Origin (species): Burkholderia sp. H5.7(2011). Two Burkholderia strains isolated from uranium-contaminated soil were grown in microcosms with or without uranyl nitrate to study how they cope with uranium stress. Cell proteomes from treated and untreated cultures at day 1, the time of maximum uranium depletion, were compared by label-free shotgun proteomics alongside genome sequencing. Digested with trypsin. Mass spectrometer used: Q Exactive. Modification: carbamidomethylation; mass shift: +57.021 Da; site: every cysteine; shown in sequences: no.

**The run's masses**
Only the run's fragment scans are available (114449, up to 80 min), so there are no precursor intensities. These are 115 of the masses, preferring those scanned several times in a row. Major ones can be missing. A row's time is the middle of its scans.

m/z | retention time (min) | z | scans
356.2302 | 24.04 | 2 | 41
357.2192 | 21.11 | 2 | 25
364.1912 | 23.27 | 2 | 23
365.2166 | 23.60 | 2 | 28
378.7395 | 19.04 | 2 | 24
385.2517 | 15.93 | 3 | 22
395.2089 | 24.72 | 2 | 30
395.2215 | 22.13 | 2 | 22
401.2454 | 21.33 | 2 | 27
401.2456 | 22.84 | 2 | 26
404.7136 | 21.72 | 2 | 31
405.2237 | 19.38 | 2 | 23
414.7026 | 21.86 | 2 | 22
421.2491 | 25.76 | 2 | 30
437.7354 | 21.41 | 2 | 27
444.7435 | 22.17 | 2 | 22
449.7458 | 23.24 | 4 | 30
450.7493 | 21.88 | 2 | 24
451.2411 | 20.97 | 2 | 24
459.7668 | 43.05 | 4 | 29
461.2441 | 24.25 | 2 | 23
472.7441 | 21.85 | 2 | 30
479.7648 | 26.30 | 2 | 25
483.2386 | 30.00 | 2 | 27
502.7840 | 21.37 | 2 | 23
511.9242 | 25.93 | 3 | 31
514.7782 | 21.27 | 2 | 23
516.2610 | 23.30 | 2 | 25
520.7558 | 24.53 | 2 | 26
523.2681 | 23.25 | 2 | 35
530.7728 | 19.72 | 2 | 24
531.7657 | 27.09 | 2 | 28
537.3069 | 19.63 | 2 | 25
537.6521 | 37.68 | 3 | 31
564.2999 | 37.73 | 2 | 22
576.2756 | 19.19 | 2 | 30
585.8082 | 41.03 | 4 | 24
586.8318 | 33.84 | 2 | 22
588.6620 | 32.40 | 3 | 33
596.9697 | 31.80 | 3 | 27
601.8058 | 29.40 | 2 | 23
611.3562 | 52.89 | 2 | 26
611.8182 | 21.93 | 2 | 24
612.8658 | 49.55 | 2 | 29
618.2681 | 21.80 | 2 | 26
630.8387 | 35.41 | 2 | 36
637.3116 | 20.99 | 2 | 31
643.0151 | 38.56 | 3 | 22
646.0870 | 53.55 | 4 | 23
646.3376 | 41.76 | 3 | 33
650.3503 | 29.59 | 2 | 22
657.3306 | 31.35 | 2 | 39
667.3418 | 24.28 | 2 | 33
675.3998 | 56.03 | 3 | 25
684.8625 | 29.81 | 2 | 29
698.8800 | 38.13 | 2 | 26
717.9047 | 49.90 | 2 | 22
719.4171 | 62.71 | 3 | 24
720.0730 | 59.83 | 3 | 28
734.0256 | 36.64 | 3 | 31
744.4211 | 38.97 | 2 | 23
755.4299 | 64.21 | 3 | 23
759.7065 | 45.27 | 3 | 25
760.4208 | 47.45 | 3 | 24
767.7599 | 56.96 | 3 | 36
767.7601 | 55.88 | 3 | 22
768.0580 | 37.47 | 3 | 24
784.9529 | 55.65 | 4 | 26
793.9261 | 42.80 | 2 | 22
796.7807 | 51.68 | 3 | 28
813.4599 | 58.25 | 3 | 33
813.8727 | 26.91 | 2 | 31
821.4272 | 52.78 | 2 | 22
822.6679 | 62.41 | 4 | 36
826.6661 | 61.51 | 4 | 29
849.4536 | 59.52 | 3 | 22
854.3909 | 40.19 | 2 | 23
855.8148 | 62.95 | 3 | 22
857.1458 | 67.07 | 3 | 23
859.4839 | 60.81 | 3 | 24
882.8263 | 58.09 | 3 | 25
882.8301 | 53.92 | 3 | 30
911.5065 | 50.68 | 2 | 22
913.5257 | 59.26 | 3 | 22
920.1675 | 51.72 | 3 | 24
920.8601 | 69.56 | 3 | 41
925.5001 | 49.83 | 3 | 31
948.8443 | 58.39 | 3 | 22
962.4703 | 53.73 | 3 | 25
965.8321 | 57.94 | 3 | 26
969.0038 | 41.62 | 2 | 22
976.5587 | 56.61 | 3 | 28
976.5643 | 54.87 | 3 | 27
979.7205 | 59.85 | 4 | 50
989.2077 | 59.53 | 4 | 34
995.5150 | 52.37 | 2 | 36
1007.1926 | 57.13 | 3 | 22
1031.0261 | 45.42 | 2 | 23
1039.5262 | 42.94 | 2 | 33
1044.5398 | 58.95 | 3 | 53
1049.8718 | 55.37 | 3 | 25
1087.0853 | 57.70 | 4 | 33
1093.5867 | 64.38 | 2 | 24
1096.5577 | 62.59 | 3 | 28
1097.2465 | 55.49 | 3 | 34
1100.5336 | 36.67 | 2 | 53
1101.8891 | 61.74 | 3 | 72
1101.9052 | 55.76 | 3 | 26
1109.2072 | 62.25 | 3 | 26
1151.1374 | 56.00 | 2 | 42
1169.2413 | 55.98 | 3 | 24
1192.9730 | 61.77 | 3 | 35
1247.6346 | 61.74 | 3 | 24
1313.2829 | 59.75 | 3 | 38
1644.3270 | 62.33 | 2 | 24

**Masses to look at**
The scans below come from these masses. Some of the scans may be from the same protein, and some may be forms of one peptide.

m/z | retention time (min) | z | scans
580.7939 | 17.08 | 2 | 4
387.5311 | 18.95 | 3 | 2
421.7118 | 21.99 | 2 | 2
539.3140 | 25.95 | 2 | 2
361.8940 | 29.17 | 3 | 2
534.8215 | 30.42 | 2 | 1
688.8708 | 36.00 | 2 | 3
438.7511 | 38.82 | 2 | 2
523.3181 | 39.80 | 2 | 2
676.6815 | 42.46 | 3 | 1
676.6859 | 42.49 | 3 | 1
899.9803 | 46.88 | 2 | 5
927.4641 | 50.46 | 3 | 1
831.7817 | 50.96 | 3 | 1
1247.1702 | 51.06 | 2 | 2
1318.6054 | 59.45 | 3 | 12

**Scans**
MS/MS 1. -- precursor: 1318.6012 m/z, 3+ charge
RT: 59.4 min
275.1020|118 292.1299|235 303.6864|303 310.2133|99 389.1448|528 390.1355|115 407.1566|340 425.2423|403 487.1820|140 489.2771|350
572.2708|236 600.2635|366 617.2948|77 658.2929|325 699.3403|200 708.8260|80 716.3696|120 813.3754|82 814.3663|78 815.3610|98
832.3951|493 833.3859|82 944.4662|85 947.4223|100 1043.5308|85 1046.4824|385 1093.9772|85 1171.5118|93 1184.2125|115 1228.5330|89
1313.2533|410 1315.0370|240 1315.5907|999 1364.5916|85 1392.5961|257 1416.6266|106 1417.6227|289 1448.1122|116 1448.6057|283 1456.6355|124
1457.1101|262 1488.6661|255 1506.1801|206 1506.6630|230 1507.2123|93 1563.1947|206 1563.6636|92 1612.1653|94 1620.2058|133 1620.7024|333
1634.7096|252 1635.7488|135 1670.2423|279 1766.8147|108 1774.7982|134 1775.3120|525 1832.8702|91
Possible sequences: unidentified

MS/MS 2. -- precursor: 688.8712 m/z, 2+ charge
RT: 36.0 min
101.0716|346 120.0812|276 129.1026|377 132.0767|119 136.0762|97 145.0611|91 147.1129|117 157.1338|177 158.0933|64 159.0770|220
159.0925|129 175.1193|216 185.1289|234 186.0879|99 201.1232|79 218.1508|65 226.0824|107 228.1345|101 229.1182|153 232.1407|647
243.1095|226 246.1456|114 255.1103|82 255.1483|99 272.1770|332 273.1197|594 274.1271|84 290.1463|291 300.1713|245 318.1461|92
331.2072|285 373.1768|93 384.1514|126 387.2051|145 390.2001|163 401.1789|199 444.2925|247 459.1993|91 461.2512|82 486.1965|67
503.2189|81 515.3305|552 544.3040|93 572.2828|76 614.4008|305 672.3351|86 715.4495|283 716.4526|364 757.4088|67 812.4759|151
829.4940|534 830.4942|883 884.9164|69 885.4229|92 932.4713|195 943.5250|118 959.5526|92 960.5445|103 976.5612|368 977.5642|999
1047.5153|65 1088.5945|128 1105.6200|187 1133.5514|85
Possible sequences:
#1 TGNQFNTVALVGR, 0.99
Matched peaks: 232.1407 -> y2; 273.1197 -> b3; 515.3305 -> y5; 829.4940 -> y8; 976.5612 -> y9; 101.0716 -> Imm-Q; 614.4008 -> y6; 331.2072 -> y3; 715.4495 -> y7; 120.0812 -> Imm-F; 444.2925 -> y4; 159.0770 -> b2; 175.1193 -> y1; 401.1789 -> b4; 384.1514 -> b4-NH3; 544.3040 -> y10-NH3^2+; 255.1103 -> b3-H2O; 158.0933 -> y1-NH3

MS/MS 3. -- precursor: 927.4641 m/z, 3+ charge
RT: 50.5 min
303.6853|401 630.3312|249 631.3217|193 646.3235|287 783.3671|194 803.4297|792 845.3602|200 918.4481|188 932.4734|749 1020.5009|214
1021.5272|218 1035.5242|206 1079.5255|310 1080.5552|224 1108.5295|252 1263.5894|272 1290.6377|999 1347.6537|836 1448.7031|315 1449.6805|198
Possible sequences: unassigned

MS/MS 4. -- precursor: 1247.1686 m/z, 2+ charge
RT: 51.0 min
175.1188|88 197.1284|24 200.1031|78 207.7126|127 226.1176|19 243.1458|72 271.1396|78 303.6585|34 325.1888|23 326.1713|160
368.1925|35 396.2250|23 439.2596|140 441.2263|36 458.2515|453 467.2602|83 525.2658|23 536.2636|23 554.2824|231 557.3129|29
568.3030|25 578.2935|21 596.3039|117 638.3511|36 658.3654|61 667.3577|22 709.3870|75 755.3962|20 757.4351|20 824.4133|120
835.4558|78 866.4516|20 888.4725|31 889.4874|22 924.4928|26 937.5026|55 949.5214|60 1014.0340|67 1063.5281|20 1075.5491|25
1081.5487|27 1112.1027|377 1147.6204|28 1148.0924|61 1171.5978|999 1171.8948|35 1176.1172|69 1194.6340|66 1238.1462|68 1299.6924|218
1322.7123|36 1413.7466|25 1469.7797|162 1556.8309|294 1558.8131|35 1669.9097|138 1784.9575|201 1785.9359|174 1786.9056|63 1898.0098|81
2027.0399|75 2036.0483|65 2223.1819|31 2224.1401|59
Possible sequences:
#1 AAGAPVEVDIGALKPGEM(+15.99)LTVPWR, 0.90
Matched peaks: 458.2515 -> y3; 1112.1027 -> y20^2+; 326.1713 -> internal PVE; 596.3039 -> b7; 175.1188 -> y1; 467.2602 -> b6; 1898.0098 -> y17; 200.1031 -> b3; 271.1396 -> b4; 2027.0399 -> y18; 243.1458 -> a4; 1176.1172 -> y22^2+; 1238.1462 -> precursor-H2O^2+; 1014.0340 -> y18^2+; 2036.0483 -> b21; 658.3654 -> y5; 949.5214 -> y17^2+; 441.2263 -> y3-NH3; 638.3511 -> b14-NH3^2+; 1558.8131 -> b17-NH3; 368.1925 -> b5; 2223.1819 -> y20; 557.3129 -> y4; 1147.6204 -> y21^2+; 325.1888 -> internal GAPV; 578.2935 -> b7-H2O; 226.1176 -> internal GAP

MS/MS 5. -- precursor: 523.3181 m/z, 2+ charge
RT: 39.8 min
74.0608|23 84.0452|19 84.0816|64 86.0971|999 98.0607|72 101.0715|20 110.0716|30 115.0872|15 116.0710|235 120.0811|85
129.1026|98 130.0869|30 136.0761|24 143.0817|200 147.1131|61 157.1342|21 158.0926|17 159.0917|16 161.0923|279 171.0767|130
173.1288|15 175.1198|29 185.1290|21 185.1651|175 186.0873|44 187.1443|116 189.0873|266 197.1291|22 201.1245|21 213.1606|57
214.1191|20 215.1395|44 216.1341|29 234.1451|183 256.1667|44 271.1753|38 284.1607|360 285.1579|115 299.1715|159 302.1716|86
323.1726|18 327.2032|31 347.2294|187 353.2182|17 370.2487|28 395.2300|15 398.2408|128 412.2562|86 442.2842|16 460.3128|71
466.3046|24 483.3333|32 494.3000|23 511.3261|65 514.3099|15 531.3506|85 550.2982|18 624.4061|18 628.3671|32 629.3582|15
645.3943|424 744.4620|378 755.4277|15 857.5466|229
Possible sequences:
#1 STLVNALLSK, 0.99
Matched peaks: 86.0971 -> Imm-L/I; 645.3943 -> y6; 744.4620 -> y7; 284.1607 -> b3-H2O; 161.0923 -> a2; 189.0873 -> b2; 857.5466 -> y8; 347.2294 -> y3; 234.1451 -> y2; 185.1651 -> internal LV-CO; 299.1715 -> internal NAL; 171.0767 -> b2-H2O; 398.2408 -> internal LVNA; 187.1443 -> internal TL-CO; 285.1579 -> internal VNA; 129.1026 -> y1-H2O; 412.2562 -> internal NALL; 302.1716 -> b3; 531.3506 -> y5; 460.3128 -> y4; 84.0816 -> Imm-K-NH3; 147.1131 -> y1; 213.1606 -> internal LV; 186.0873 -> internal NA; 215.1395 -> internal TL; 628.3671 -> y6-NH3; 327.2032 -> internal LVN; 130.0869 -> y1-NH3; 216.1341 -> y2-H2O; 74.0608 -> Imm-T; 197.1291 -> internal TL-H2O; 185.1290 -> internal AL; 201.1245 -> internal LS; 157.1342 -> internal AL-CO; 214.1191 -> internal VN; 158.0926 -> internal NA-CO; 173.1288 -> internal LS-CO; 514.3099 -> precursor-H2O^2+

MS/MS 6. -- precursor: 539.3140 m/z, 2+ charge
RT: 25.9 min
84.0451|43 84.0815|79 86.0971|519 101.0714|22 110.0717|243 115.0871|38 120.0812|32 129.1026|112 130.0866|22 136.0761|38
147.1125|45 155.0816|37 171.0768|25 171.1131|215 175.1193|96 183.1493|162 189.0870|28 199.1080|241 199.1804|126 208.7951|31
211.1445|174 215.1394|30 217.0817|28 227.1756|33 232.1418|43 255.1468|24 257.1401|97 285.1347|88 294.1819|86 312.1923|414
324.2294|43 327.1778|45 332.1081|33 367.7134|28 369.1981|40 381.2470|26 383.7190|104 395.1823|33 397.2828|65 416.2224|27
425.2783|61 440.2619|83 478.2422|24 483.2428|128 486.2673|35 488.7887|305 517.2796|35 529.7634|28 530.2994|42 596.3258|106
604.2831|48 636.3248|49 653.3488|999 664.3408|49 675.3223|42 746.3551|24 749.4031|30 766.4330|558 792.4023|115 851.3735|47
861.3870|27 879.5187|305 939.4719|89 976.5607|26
Possible sequences:
#1 TPLIGINHGR, 0.99
Matched peaks: 653.3488 -> y6; 766.4330 -> y7; 86.0971 -> Imm-L/I; 312.1923 -> b3; 879.5187 -> y8; 488.7887 -> y9^2+; 110.0717 -> Imm-H; 199.1080 -> b2; 171.1131 -> a2; 211.1445 -> internal PL; 183.1493 -> internal PL-CO; 483.2428 -> y4; 199.1804 -> internal LI-CO; 596.3258 -> y5; 383.7190 -> y7^2+; 175.1193 -> y1; 294.1819 -> b3-H2O; 440.2619 -> y8^2+; 397.2828 -> a4; 425.2783 -> b4; 636.3248 -> y6-NH3; 327.1778 -> y6^2+; 324.2294 -> internal PLI; 232.1418 -> y2; 369.1981 -> y3; 227.1756 -> internal LI; 749.4031 -> y7-NH3; 381.2470 -> internal PLIG

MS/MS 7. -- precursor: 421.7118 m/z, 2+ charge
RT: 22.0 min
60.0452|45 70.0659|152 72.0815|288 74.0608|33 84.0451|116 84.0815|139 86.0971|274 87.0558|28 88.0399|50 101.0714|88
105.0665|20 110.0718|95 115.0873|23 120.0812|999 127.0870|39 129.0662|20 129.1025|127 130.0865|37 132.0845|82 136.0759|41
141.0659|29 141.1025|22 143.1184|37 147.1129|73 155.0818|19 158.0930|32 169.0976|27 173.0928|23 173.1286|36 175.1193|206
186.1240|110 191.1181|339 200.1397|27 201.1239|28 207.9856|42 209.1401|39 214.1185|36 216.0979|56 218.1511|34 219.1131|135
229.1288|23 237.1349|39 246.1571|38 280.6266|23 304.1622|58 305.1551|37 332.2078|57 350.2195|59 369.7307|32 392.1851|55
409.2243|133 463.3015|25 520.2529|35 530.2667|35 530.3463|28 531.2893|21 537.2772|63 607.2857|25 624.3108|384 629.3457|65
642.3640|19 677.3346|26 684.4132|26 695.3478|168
Possible sequences:
#1 FASQYAR, 0.99
Matched peaks: 120.0812 -> Imm-F; 624.3108 -> y5; 191.1181 -> a2; 175.1193 -> y1; 695.3478 -> y6; 219.1131 -> b2; 409.2243 -> y3; 84.0451 -> Imm-Q-NH3; 101.0714 -> Imm-Q; 537.2772 -> y4; 216.0979 -> internal SQ; 60.0452 -> Imm-S; 136.0759 -> Imm-Y; 246.1571 -> y2; 520.2529 -> y4-NH3; 158.0930 -> y1-NH3; 677.3346 -> y6-H2O; 607.2857 -> y5-NH3; 229.1288 -> y2-NH3

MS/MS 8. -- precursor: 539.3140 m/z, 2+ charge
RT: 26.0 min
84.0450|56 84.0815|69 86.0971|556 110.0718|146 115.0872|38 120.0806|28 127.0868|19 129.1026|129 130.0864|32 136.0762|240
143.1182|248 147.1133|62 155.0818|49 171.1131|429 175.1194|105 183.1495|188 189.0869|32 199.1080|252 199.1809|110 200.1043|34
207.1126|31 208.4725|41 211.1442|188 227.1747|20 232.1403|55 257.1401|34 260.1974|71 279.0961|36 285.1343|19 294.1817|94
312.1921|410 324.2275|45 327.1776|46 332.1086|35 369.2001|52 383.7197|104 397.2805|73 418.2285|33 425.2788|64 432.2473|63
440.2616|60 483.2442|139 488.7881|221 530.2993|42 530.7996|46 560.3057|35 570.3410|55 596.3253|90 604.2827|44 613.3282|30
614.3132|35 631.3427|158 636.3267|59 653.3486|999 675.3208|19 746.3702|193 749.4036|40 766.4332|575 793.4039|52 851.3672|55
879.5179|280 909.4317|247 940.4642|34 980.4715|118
The same precursor as scan 6 and at about the same time. Recurring here: scan 6's y5, y6, y6^2+, y7, y7^2+, y8, y8^2+ and y9^2+.
Possible sequences:
#1 TPLIGINHGR, 0.99
Matched peaks: 653.3486 -> y6; 766.4332 -> y7; 86.0971 -> Imm-L/I; 171.1131 -> a2; 312.1921 -> b3; 879.5179 -> y8; 199.1080 -> b2; 488.7881 -> y9^2+; 183.1495 -> internal PL-CO; 211.1442 -> internal PL; 110.0718 -> Imm-H; 483.2442 -> y4; 199.1809 -> internal LI-CO; 175.1194 -> y1; 383.7197 -> y7^2+; 294.1817 -> b3-H2O; 596.3253 -> y5; 397.2805 -> a4; 425.2788 -> b4; 440.2616 -> y8^2+; 636.3267 -> y6-NH3; 232.1403 -> y2; 369.2001 -> y3; 530.7996 -> precursor-NH3^2+; 327.1776 -> y6^2+; 324.2275 -> internal PLI; 749.4036 -> y7-NH3; 227.1747 -> internal LI
Likely interfering peptide: VAYDAQGDLK, 2+, precursor 540.27. Ions: 147.1133 -> y1; 260.1974 -> y2; 432.2473 -> y4; 560.3057 -> y5; 631.3427 -> y6; 746.3702 -> y7; 909.4317 -> y8; 980.4715 -> y9

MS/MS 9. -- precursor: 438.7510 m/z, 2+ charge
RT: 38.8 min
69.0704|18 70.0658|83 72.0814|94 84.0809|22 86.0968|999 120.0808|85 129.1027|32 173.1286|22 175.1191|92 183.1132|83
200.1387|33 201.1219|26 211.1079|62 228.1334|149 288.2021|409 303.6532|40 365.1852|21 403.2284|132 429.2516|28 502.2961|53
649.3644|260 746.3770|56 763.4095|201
Possible sequences:
#1 INFVDLR, 0.99
Matched peaks: 86.0968 -> Imm-L/I; 288.2021 -> y2; 649.3644 -> y5; 763.4095 -> y6; 228.1334 -> b2; 403.2284 -> y3; 72.0814 -> Imm-V; 175.1191 -> y1; 120.0808 -> Imm-F; 211.1079 -> b2-NH3; 746.3770 -> y6-NH3; 502.2961 -> y4; 200.1387 -> a2

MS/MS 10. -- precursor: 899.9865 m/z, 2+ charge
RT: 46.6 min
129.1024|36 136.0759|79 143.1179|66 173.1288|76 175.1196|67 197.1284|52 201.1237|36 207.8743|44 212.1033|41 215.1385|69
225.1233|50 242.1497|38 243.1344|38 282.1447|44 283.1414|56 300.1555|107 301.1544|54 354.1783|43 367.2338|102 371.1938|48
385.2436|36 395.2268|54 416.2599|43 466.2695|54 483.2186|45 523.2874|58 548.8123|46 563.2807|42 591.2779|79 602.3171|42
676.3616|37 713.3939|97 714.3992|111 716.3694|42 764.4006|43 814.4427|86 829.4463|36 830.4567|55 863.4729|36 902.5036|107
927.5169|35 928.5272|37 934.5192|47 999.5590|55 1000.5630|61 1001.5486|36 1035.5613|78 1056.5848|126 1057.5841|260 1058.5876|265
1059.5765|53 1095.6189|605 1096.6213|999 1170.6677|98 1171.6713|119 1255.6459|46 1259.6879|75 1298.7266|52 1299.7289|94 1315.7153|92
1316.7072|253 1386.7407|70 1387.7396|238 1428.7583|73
Possible sequences:
#1 EIGIAGYPALTPAEIGAR, 0.99
Matched peaks: 1095.6189 -> y11; 300.1555 -> b3; 713.3939 -> y7; 1315.7153 -> y13; 814.4427 -> y8; 136.0759 -> Imm-Y; 1386.7407 -> y14; 215.1385 -> a2; 175.1196 -> y1; 523.2874 -> b6-H2O; 395.2268 -> b4-H2O; 466.2695 -> b5-H2O; 225.1233 -> b2-H2O; 371.1938 -> internal AEIG; 282.1447 -> b3-H2O; 416.2599 -> y4; 242.1497 -> internal GIA; 243.1344 -> b2

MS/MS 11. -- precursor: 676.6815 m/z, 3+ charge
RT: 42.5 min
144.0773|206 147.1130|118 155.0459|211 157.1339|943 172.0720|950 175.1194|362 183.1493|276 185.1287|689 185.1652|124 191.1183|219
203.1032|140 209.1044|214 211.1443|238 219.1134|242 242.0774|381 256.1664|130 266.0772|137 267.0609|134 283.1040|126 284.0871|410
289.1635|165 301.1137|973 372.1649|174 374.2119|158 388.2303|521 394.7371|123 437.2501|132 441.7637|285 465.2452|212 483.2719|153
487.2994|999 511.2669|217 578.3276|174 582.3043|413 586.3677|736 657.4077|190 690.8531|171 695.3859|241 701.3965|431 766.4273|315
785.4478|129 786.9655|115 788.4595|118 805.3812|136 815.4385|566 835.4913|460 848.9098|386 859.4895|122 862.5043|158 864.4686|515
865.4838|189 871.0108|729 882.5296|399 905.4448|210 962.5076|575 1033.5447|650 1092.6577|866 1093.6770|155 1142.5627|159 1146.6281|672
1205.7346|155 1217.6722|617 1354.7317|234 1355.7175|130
Possible sequences:
#1 NGEPIYHALAFNDVVVNR, 0.99
Matched peaks: 487.2994 -> y4; 301.1137 -> b3; 172.0720 -> b2; 157.1339 -> internal AL-CO; 586.3677 -> y5; 185.1287 -> internal AL; 1146.6281 -> y10; 1033.5447 -> y9; 1217.6722 -> y11; 962.5076 -> y8; 815.4385 -> y7; 388.2303 -> y3; 864.4686 -> y15^2+; 701.3965 -> y6; 582.3043 -> internal PIYHA; 284.0871 -> b3-NH3; 175.1194 -> y1; 183.1493 -> internal PI-CO; 219.1134 -> internal AF; 695.3859 -> internal PIYHAL; 211.1443 -> internal PI; 1354.7317 -> y12; 191.1183 -> internal AF-CO; 511.2669 -> internal PIYH; 209.1044 -> internal HA; 155.0459 -> b2-NH3; 144.0773 -> a2; 372.1649 -> internal YHA; 289.1635 -> y2; 256.1664 -> internal ALA; 283.1040 -> b3-H2O

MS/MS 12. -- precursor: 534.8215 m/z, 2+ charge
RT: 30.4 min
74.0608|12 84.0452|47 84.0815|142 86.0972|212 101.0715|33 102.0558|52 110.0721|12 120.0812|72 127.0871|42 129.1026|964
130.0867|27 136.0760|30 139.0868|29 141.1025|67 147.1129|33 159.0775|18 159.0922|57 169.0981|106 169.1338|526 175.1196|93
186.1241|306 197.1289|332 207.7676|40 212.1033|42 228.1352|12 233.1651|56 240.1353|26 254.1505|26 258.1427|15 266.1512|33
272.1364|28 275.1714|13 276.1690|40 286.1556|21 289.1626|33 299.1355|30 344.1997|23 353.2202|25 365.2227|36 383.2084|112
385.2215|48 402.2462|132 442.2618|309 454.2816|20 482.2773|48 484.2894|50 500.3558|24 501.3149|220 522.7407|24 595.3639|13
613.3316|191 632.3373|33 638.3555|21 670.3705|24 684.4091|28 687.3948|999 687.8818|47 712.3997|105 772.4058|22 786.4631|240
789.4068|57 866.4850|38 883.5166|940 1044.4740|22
Possible sequences:
#1 GKPVWVLNR, 0.99
Matched peaks: 687.3948 -> y5; 883.5166 -> y7; 169.1338 -> internal PV-CO; 197.1289 -> internal PV; 442.2618 -> y7^2+; 186.1241 -> b2; 786.4631 -> y6; 501.3149 -> y4; 86.0972 -> Imm-L/I; 84.0815 -> Imm-K-NH3; 402.2462 -> y3; 383.2084 -> internal PVW; 169.0981 -> b2-NH3; 175.1196 -> y1; 159.0922 -> Imm-W; 484.2894 -> y4-NH3; 385.2215 -> y3-NH3; 482.2773 -> internal PVWV; 866.4850 -> y7-NH3; 365.2227 -> b4-NH3; 289.1626 -> y2; 266.1512 -> b3-NH3; 272.1364 -> y2-NH3; 670.3705 -> y5-NH3; 344.1997 -> y5^2+; 286.1556 -> internal VW; 595.3639 -> internal PVWVL; 228.1352 -> internal LN

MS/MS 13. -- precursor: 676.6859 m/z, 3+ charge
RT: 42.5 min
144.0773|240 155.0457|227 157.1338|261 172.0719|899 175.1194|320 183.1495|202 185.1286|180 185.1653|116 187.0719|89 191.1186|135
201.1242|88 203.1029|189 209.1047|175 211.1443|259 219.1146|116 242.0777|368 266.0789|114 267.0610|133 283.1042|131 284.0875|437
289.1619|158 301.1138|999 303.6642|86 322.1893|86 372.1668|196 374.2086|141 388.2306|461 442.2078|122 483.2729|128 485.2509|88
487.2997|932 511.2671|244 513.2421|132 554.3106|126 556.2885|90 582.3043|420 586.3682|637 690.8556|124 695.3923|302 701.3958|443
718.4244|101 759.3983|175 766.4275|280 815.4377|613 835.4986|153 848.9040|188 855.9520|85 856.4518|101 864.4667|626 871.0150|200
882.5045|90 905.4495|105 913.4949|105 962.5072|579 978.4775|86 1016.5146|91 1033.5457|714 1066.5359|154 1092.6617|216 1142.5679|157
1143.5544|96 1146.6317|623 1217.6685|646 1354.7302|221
Same precursor as scan 11 and at about the same time. Shared peaks include that scan's y6, y7, y8, y9, y10, y11, y12 and y15^2+.
Possible sequences:
#1 NGEPIYHALAFNDVVVNR, 0.99
Matched peaks: 301.1138 -> b3; 487.2997 -> y4; 172.0719 -> b2; 1033.5457 -> y9; 1217.6685 -> y11; 586.3682 -> y5; 864.4667 -> y15^2+; 1146.6317 -> y10; 815.4377 -> y7; 962.5072 -> y8; 388.2306 -> y3; 701.3958 -> y6; 284.0875 -> b3-NH3; 582.3043 -> internal PIYHA; 175.1194 -> y1; 695.3923 -> internal PIYHAL; 157.1338 -> internal AL-CO; 211.1443 -> internal PI; 511.2671 -> internal PIYH; 144.0773 -> a2; 155.0457 -> b2-NH3; 1354.7302 -> y12; 183.1495 -> internal PI-CO; 372.1668 -> internal YHA; 185.1286 -> internal AL; 209.1047 -> internal HA; 759.3983 -> y13^2+; 289.1619 -> y2; 1066.5359 -> b10; 374.2086 -> internal PIY; 191.1186 -> internal AF-CO; 283.1042 -> b3-H2O; 219.1146 -> internal AF; 856.4518 -> y15-NH3^2+ 13C; 1016.5146 -> y9-NH3; 187.0719 -> internal GE; 485.2509 -> internal IYHA; 322.1893 -> internal HAL; 978.4775 -> b9-NH3; 855.9520 -> y15-NH3^2+

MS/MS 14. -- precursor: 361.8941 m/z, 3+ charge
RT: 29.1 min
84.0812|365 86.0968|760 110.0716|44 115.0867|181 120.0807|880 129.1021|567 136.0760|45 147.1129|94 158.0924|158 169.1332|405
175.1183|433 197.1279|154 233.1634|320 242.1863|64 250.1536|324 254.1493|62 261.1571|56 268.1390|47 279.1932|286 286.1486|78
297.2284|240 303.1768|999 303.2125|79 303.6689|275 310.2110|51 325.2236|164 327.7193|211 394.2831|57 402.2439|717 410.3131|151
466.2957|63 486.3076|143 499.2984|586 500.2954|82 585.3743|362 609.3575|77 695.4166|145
Possible sequences:
#1 FLKPVPVGAR, 0.99
Matched peaks: 303.1768 -> y3; 120.0807 -> Imm-F; 86.0968 -> Imm-L/I; 402.2439 -> y4; 499.2984 -> y5; 175.1183 -> y1; 169.1332 -> internal PV-CO; 84.0812 -> Imm-K-NH3; 585.3743 -> b5; 250.1536 -> y5^2+; 233.1634 -> a2; 325.2236 -> internal KPV; 158.0924 -> y1-NH3; 197.1279 -> internal PV; 695.4166 -> y7; 486.3076 -> b4; 286.1486 -> y3-NH3; 242.1863 -> internal LK; 254.1493 -> internal PVG; 261.1571 -> b2

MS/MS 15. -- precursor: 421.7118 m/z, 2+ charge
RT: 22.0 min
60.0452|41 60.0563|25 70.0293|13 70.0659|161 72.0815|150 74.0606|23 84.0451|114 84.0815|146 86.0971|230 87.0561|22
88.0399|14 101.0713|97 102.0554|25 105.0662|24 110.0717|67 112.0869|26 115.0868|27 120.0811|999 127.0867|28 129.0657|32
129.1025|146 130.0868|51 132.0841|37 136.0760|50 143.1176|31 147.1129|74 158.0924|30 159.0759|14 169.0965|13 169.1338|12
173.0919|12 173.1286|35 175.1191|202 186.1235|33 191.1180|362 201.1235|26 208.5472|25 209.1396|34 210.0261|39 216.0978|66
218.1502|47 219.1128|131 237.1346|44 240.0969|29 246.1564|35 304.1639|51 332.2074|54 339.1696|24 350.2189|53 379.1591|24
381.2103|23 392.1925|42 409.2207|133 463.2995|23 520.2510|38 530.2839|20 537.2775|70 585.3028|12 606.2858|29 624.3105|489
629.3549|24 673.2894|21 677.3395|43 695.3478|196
Same precursor as scan 7 and at about the same time. Shared peaks include scan 7's b2, y1, y2, y3, y4, y5 and y6.
Possible sequences:
#1 FASQYAR, 0.99
Matched peaks: 120.0811 -> Imm-F; 624.3105 -> y5; 191.1180 -> a2; 175.1191 -> y1; 695.3478 -> y6; 409.2207 -> y3; 219.1128 -> b2; 84.0451 -> Imm-Q-NH3; 101.0713 -> Imm-Q; 537.2775 -> y4; 216.0978 -> internal SQ; 136.0760 -> Imm-Y; 677.3395 -> y6-H2O; 392.1925 -> y3-NH3; 60.0452 -> Imm-S; 520.2510 -> y4-NH3; 246.1564 -> y2; 158.0924 -> y1-NH3; 112.0869 -> Imm-R-NH3; 379.1591 -> internal SQY; 339.1696 -> y6-H2O^2+; 159.0759 -> internal AS

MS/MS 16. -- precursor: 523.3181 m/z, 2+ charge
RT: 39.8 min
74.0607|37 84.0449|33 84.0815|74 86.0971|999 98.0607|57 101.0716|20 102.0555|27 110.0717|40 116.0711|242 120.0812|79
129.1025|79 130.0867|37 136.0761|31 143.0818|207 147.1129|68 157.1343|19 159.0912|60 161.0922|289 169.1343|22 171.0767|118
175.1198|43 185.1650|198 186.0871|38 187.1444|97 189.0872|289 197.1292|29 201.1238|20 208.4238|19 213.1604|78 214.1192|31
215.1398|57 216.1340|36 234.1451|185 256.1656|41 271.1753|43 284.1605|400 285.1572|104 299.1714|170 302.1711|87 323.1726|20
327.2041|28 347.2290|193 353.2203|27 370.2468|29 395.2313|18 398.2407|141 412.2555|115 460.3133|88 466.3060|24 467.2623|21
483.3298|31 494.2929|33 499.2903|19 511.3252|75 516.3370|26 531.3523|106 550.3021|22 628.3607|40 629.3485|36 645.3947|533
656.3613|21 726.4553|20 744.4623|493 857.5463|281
Same precursor as scan 5 and at about the same time. Recurring here: that scan's y1, y2, y3, y4, y5, y6, y7 and y8.
Possible sequences:
#1 STLVNALLSK, 0.99
Matched peaks: 86.0971 -> Imm-L/I; 645.3947 -> y6; 744.4623 -> y7; 284.1605 -> b3-H2O; 161.0922 -> a2; 189.0872 -> b2; 857.5463 -> y8; 185.1650 -> internal LV-CO; 347.2290 -> y3; 234.1451 -> y2; 299.1714 -> internal NAL; 398.2407 -> internal LVNA; 171.0767 -> b2-H2O; 412.2555 -> internal NALL; 531.3523 -> y5; 285.1572 -> internal VNA; 187.1444 -> internal TL-CO; 460.3133 -> y4; 302.1711 -> b3; 129.1025 -> y1-H2O; 213.1604 -> internal LV; 84.0815 -> Imm-K-NH3; 147.1129 -> y1; 215.1398 -> internal TL; 628.3607 -> y6-NH3; 186.0871 -> internal NA; 74.0607 -> Imm-T; 130.0867 -> y1-NH3; 216.1340 -> y2-H2O; 214.1192 -> internal VN; 197.1292 -> internal TL-H2O; 327.2041 -> internal LVN; 201.1238 -> internal LS; 726.4553 -> y7-H2O

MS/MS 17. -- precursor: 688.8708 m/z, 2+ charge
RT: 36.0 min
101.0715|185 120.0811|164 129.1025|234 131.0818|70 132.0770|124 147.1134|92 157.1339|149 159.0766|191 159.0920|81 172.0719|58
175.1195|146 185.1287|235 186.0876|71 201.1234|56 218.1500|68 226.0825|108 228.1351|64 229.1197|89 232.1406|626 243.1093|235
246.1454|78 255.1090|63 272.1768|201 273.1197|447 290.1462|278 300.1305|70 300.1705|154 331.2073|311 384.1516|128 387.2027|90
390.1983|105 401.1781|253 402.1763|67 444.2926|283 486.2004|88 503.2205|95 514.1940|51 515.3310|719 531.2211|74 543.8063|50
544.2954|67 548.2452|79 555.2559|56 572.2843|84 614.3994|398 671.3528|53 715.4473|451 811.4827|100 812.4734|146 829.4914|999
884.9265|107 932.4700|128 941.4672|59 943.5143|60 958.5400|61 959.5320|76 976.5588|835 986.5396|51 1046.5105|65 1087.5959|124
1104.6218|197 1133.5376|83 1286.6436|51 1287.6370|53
The same precursor as scan 2 and at about the same time. Shared peaks include that scan's y2, y3, y4, y5, y6, y7, y8 and y9.
Possible sequences:
#1 TGNQFNTVALVGR, 0.99
Matched peaks: 829.4914 -> y8; 976.5588 -> y9; 515.3310 -> y5; 232.1406 -> y2; 715.4473 -> y7; 273.1197 -> b3; 614.3994 -> y6; 331.2073 -> y3; 444.2926 -> y4; 401.1781 -> b4; 185.1287 -> internal AL; 243.1093 -> internal NQ; 1104.6218 -> y10; 159.0766 -> b2; 101.0715 -> Imm-Q; 120.0811 -> Imm-F; 157.1339 -> internal AL-CO; 175.1195 -> y1; 384.1516 -> b4-NH3; 1087.5959 -> y10-NH3; 811.4827 -> y8-H2O; 548.2452 -> b5; 959.5320 -> y9-NH3; 531.2211 -> b5-NH3; 131.0818 -> a2; 300.1305 -> internal GNQ; 544.2954 -> y10-NH3^2+; 255.1090 -> b3-H2O; 958.5400 -> y9-H2O; 172.0719 -> internal GN; 201.1234 -> internal TV; 543.8063 -> y10-H2O^2+

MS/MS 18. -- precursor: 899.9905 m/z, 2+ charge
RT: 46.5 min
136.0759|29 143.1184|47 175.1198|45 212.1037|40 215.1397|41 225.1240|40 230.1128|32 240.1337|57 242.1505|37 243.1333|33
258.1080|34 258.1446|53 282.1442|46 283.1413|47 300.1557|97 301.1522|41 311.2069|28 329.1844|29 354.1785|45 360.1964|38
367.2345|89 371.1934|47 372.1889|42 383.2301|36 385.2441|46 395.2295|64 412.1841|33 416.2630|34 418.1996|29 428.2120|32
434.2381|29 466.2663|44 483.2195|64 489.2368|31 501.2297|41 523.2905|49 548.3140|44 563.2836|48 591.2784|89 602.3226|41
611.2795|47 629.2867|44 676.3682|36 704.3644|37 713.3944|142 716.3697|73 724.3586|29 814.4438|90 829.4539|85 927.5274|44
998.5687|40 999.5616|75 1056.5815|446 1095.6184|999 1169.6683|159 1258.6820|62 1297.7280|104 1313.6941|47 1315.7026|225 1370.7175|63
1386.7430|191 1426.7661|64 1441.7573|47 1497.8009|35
The same precursor as scan 10 and at about the same time. The peaks in common include scan 10's b3, y1, y4, y7, y8, y11, y13 and y14.
Possible sequences:
#1 EIGIAGYPALTPAEIGAR, 0.99
Matched peaks: 1095.6184 -> y11; 1315.7026 -> y13; 1386.7430 -> y14; 713.3944 -> y7; 300.1557 -> b3; 814.4438 -> y8; 395.2295 -> b4-H2O; 1258.6820 -> y12; 523.2905 -> b6-H2O; 371.1934 -> internal AEIG; 282.1442 -> b3-H2O; 175.1198 -> y1; 466.2663 -> b5-H2O; 548.3140 -> y11^2+; 927.5274 -> y9; 215.1397 -> a2; 998.5687 -> y10; 225.1240 -> b2-H2O; 242.1505 -> internal GIA; 704.3644 -> b7; 676.3682 -> a7; 383.2301 -> internal PALT; 416.2630 -> y4; 243.1333 -> b2; 136.0759 -> Imm-Y

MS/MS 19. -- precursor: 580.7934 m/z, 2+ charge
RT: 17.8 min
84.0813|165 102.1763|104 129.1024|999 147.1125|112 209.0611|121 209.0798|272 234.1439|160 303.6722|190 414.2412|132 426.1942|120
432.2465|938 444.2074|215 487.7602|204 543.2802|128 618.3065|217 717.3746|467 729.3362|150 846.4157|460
Possible sequences:
#1 ADKEVADPTSK, 0.99
Matched peaks: 129.1024 -> y1-H2O; 432.2465 -> y4; 717.3746 -> y7; 846.4157 -> y8; 618.3065 -> y6; 444.2074 -> b4; 487.7602 -> y9^2+; 84.0813 -> Imm-K-NH3; 234.1439 -> y2; 729.3362 -> b7; 543.2802 -> b5; 426.1942 -> b4-H2O; 147.1125 -> y1

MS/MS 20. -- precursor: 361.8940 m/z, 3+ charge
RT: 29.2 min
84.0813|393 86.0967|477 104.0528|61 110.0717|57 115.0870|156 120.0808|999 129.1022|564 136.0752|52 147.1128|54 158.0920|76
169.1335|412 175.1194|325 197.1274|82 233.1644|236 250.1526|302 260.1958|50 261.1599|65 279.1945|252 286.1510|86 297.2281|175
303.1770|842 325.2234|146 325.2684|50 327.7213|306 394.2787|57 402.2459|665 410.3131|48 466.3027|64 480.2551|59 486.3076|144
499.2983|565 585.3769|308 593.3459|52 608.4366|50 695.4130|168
The same precursor as scan 14 and at about the same time. Recurring here: scan 14's b4, b5, y1, y3, y4, y5, y5^2+ and y7.
Possible sequences:
#1 FLKPVPVGAR, 0.99
Matched peaks: 120.0808 -> Imm-F; 303.1770 -> y3; 402.2459 -> y4; 499.2983 -> y5; 86.0967 -> Imm-L/I; 169.1335 -> internal PV-CO; 84.0813 -> Imm-K-NH3; 175.1194 -> y1; 585.3769 -> b5; 250.1526 -> y5^2+; 233.1644 -> a2; 695.4130 -> y7; 325.2234 -> internal KPV; 486.3076 -> b4; 286.1510 -> y3-NH3; 197.1274 -> internal PV; 158.0920 -> y1-NH3; 261.1599 -> b2

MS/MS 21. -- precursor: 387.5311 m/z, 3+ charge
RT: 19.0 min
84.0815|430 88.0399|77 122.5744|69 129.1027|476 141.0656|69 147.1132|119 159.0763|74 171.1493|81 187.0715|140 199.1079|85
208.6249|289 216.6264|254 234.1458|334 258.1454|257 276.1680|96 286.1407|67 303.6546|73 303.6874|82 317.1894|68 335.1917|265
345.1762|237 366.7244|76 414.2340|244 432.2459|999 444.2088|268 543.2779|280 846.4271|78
The same neutral mass as scan 19, in a different charge state. The peaks in common include that scan's b4, b5, y1, y2, y4 and y8.
Possible sequences:
#1 ADKEVADPTSK, 0.99
Matched peaks: 432.2459 -> y4; 129.1027 -> y1-H2O; 84.0815 -> Imm-K-NH3; 234.1458 -> y2; 543.2779 -> b5; 444.2088 -> b4; 335.1917 -> y3; 258.1454 -> internal KE; 216.6264 -> y4^2+; 414.2340 -> y4-H2O; 187.0715 -> b2; 147.1132 -> y1; 199.1079 -> internal PT; 846.4271 -> y8; 88.0399 -> Imm-D; 159.0763 -> a2; 286.1407 -> internal VAD

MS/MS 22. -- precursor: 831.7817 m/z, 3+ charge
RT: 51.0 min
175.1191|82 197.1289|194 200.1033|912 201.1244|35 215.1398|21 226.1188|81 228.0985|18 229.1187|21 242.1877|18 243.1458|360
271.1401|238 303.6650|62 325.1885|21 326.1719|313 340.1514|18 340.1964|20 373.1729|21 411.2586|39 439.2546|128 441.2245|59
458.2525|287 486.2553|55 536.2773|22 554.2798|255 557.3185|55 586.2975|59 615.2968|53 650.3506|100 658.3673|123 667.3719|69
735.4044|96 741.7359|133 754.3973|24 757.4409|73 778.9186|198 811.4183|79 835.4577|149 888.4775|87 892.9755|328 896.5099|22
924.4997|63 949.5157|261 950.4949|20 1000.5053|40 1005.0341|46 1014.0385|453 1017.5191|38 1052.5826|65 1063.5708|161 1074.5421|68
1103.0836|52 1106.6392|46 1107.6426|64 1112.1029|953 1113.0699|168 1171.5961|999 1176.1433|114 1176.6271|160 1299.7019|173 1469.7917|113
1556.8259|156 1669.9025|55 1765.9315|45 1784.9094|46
The same neutral mass as scan 4, in a different charge state and at about the same time. The peaks in common include scan 4's b4, y1, y3, y4, y5, y17^2+, y18^2+ and y20^2+.
Possible sequences:
#1 AAGAPVEVDIGALKPGEM(+15.99)LTVPWR, 0.90
Matched peaks: 1112.1029 -> y20^2+; 200.1033 -> b3; 1014.0385 -> y18^2+; 243.1458 -> a4; 326.1719 -> internal PVE; 458.2525 -> y3; 949.5157 -> y17^2+; 271.1401 -> b4; 197.1289 -> internal PV; 1063.5708 -> y19^2+; 658.3673 -> y5; 175.1191 -> y1; 226.1188 -> internal GAP; 441.2245 -> y3-NH3; 557.3185 -> y4; 1103.0836 -> y20-H2O^2+; 1005.0341 -> y18-H2O^2+; 411.2586 -> internal LTVP; 201.1244 -> internal TV; 325.1885 -> internal GAPV; 229.1187 -> internal VE; 215.1398 -> internal LT; 242.1877 -> internal LK

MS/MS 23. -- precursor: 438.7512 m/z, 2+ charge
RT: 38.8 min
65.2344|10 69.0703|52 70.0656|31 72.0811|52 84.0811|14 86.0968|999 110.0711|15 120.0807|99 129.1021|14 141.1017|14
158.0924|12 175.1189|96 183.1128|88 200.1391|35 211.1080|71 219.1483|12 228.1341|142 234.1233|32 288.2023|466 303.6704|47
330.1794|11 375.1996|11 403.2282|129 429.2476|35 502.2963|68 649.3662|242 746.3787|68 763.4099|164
Same precursor as scan 9 and at about the same time. Shared peaks include scan 9's b2, y1, y2, y3, y4, y5 and y6.
Possible sequences:
#1 INFVDLR, 0.99
Matched peaks: 86.0968 -> Imm-L/I; 288.2023 -> y2; 649.3662 -> y5; 763.4099 -> y6; 228.1341 -> b2; 403.2282 -> y3; 120.0807 -> Imm-F; 175.1189 -> y1; 211.1080 -> b2-NH3; 502.2963 -> y4; 746.3787 -> y6-NH3; 72.0811 -> Imm-V; 200.1391 -> a2; 158.0924 -> y1-NH3; 375.1996 -> b3

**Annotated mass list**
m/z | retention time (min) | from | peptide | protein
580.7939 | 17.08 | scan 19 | ADKEVADPTSK | Ubiquinol-cytochrome c reductase iron-sulfur subunit (A0A1R1JB37)
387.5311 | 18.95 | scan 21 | ADKEVADPTSK | Ubiquinol-cytochrome c reductase iron-sulfur subunit (A0A1R1JB37)
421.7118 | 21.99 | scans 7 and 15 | FASQYAR | gmk
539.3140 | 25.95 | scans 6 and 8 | TPLIGINHGR | nadK
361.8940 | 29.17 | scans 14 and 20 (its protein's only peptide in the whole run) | FLKPVPVGAR | MaoC family dehydratase (A0AAX2RMV4) (rests on one peptide)
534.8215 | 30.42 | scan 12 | GKPVWVLNR | Ubiquinol-cytochrome c reductase iron-sulfur subunit (A0A1R1JB37)
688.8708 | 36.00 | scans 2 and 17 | TGNQFNTVALVGR | nadK
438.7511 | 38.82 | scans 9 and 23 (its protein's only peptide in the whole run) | INFVDLR | iscX (rests on one peptide)
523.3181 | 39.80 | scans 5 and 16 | STLVNALLSK | gmk
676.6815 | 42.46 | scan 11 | NGEPIYHALAFNDVVVNR | a variant or close relative of nadK
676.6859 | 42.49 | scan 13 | NGEPIYHALAFNDVVVNR | a variant or close relative of nadK
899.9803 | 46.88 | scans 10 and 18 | EIGIAGYPALTPAEIGAR | nadK
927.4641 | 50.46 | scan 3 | no label | -
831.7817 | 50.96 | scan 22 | AAGAPVEVDIGALKPGEM(+15.99)LTVPWR | Ubiquinol-cytochrome c reductase iron-sulfur subunit (A0A1R1JB37)
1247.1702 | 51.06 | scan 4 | AAGAPVEVDIGALKPGEM(+15.99)LTVPWR | Ubiquinol-cytochrome c reductase iron-sulfur subunit (A0A1R1JB37)
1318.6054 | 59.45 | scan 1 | no label | -

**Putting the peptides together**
- Scans 2, 6, 8, 10, 11, 13, 17 and 18: 4 peptides of NAD kinase (nadK, A0AA88Z3Z8, Burkholderia cepacia) or of its close relatives.
- Scans 4, 12, 19, 21 and 22: 3 peptides of Ubiquinol-cytochrome c reductase iron-sulfur subunit (BW685_14815, A0A1R1JB37, Burkholderia ubonensis). These scans cover residues 47-79 and 90-100 of its 206 residues.
- Scans 5, 7, 15 and 16: 2 peptides of Guanylate kinase (gmk, A0AAQ0JK73, Burkholderia cepacia). These scans cover residues 35-44 and 205-211 of its 227 residues.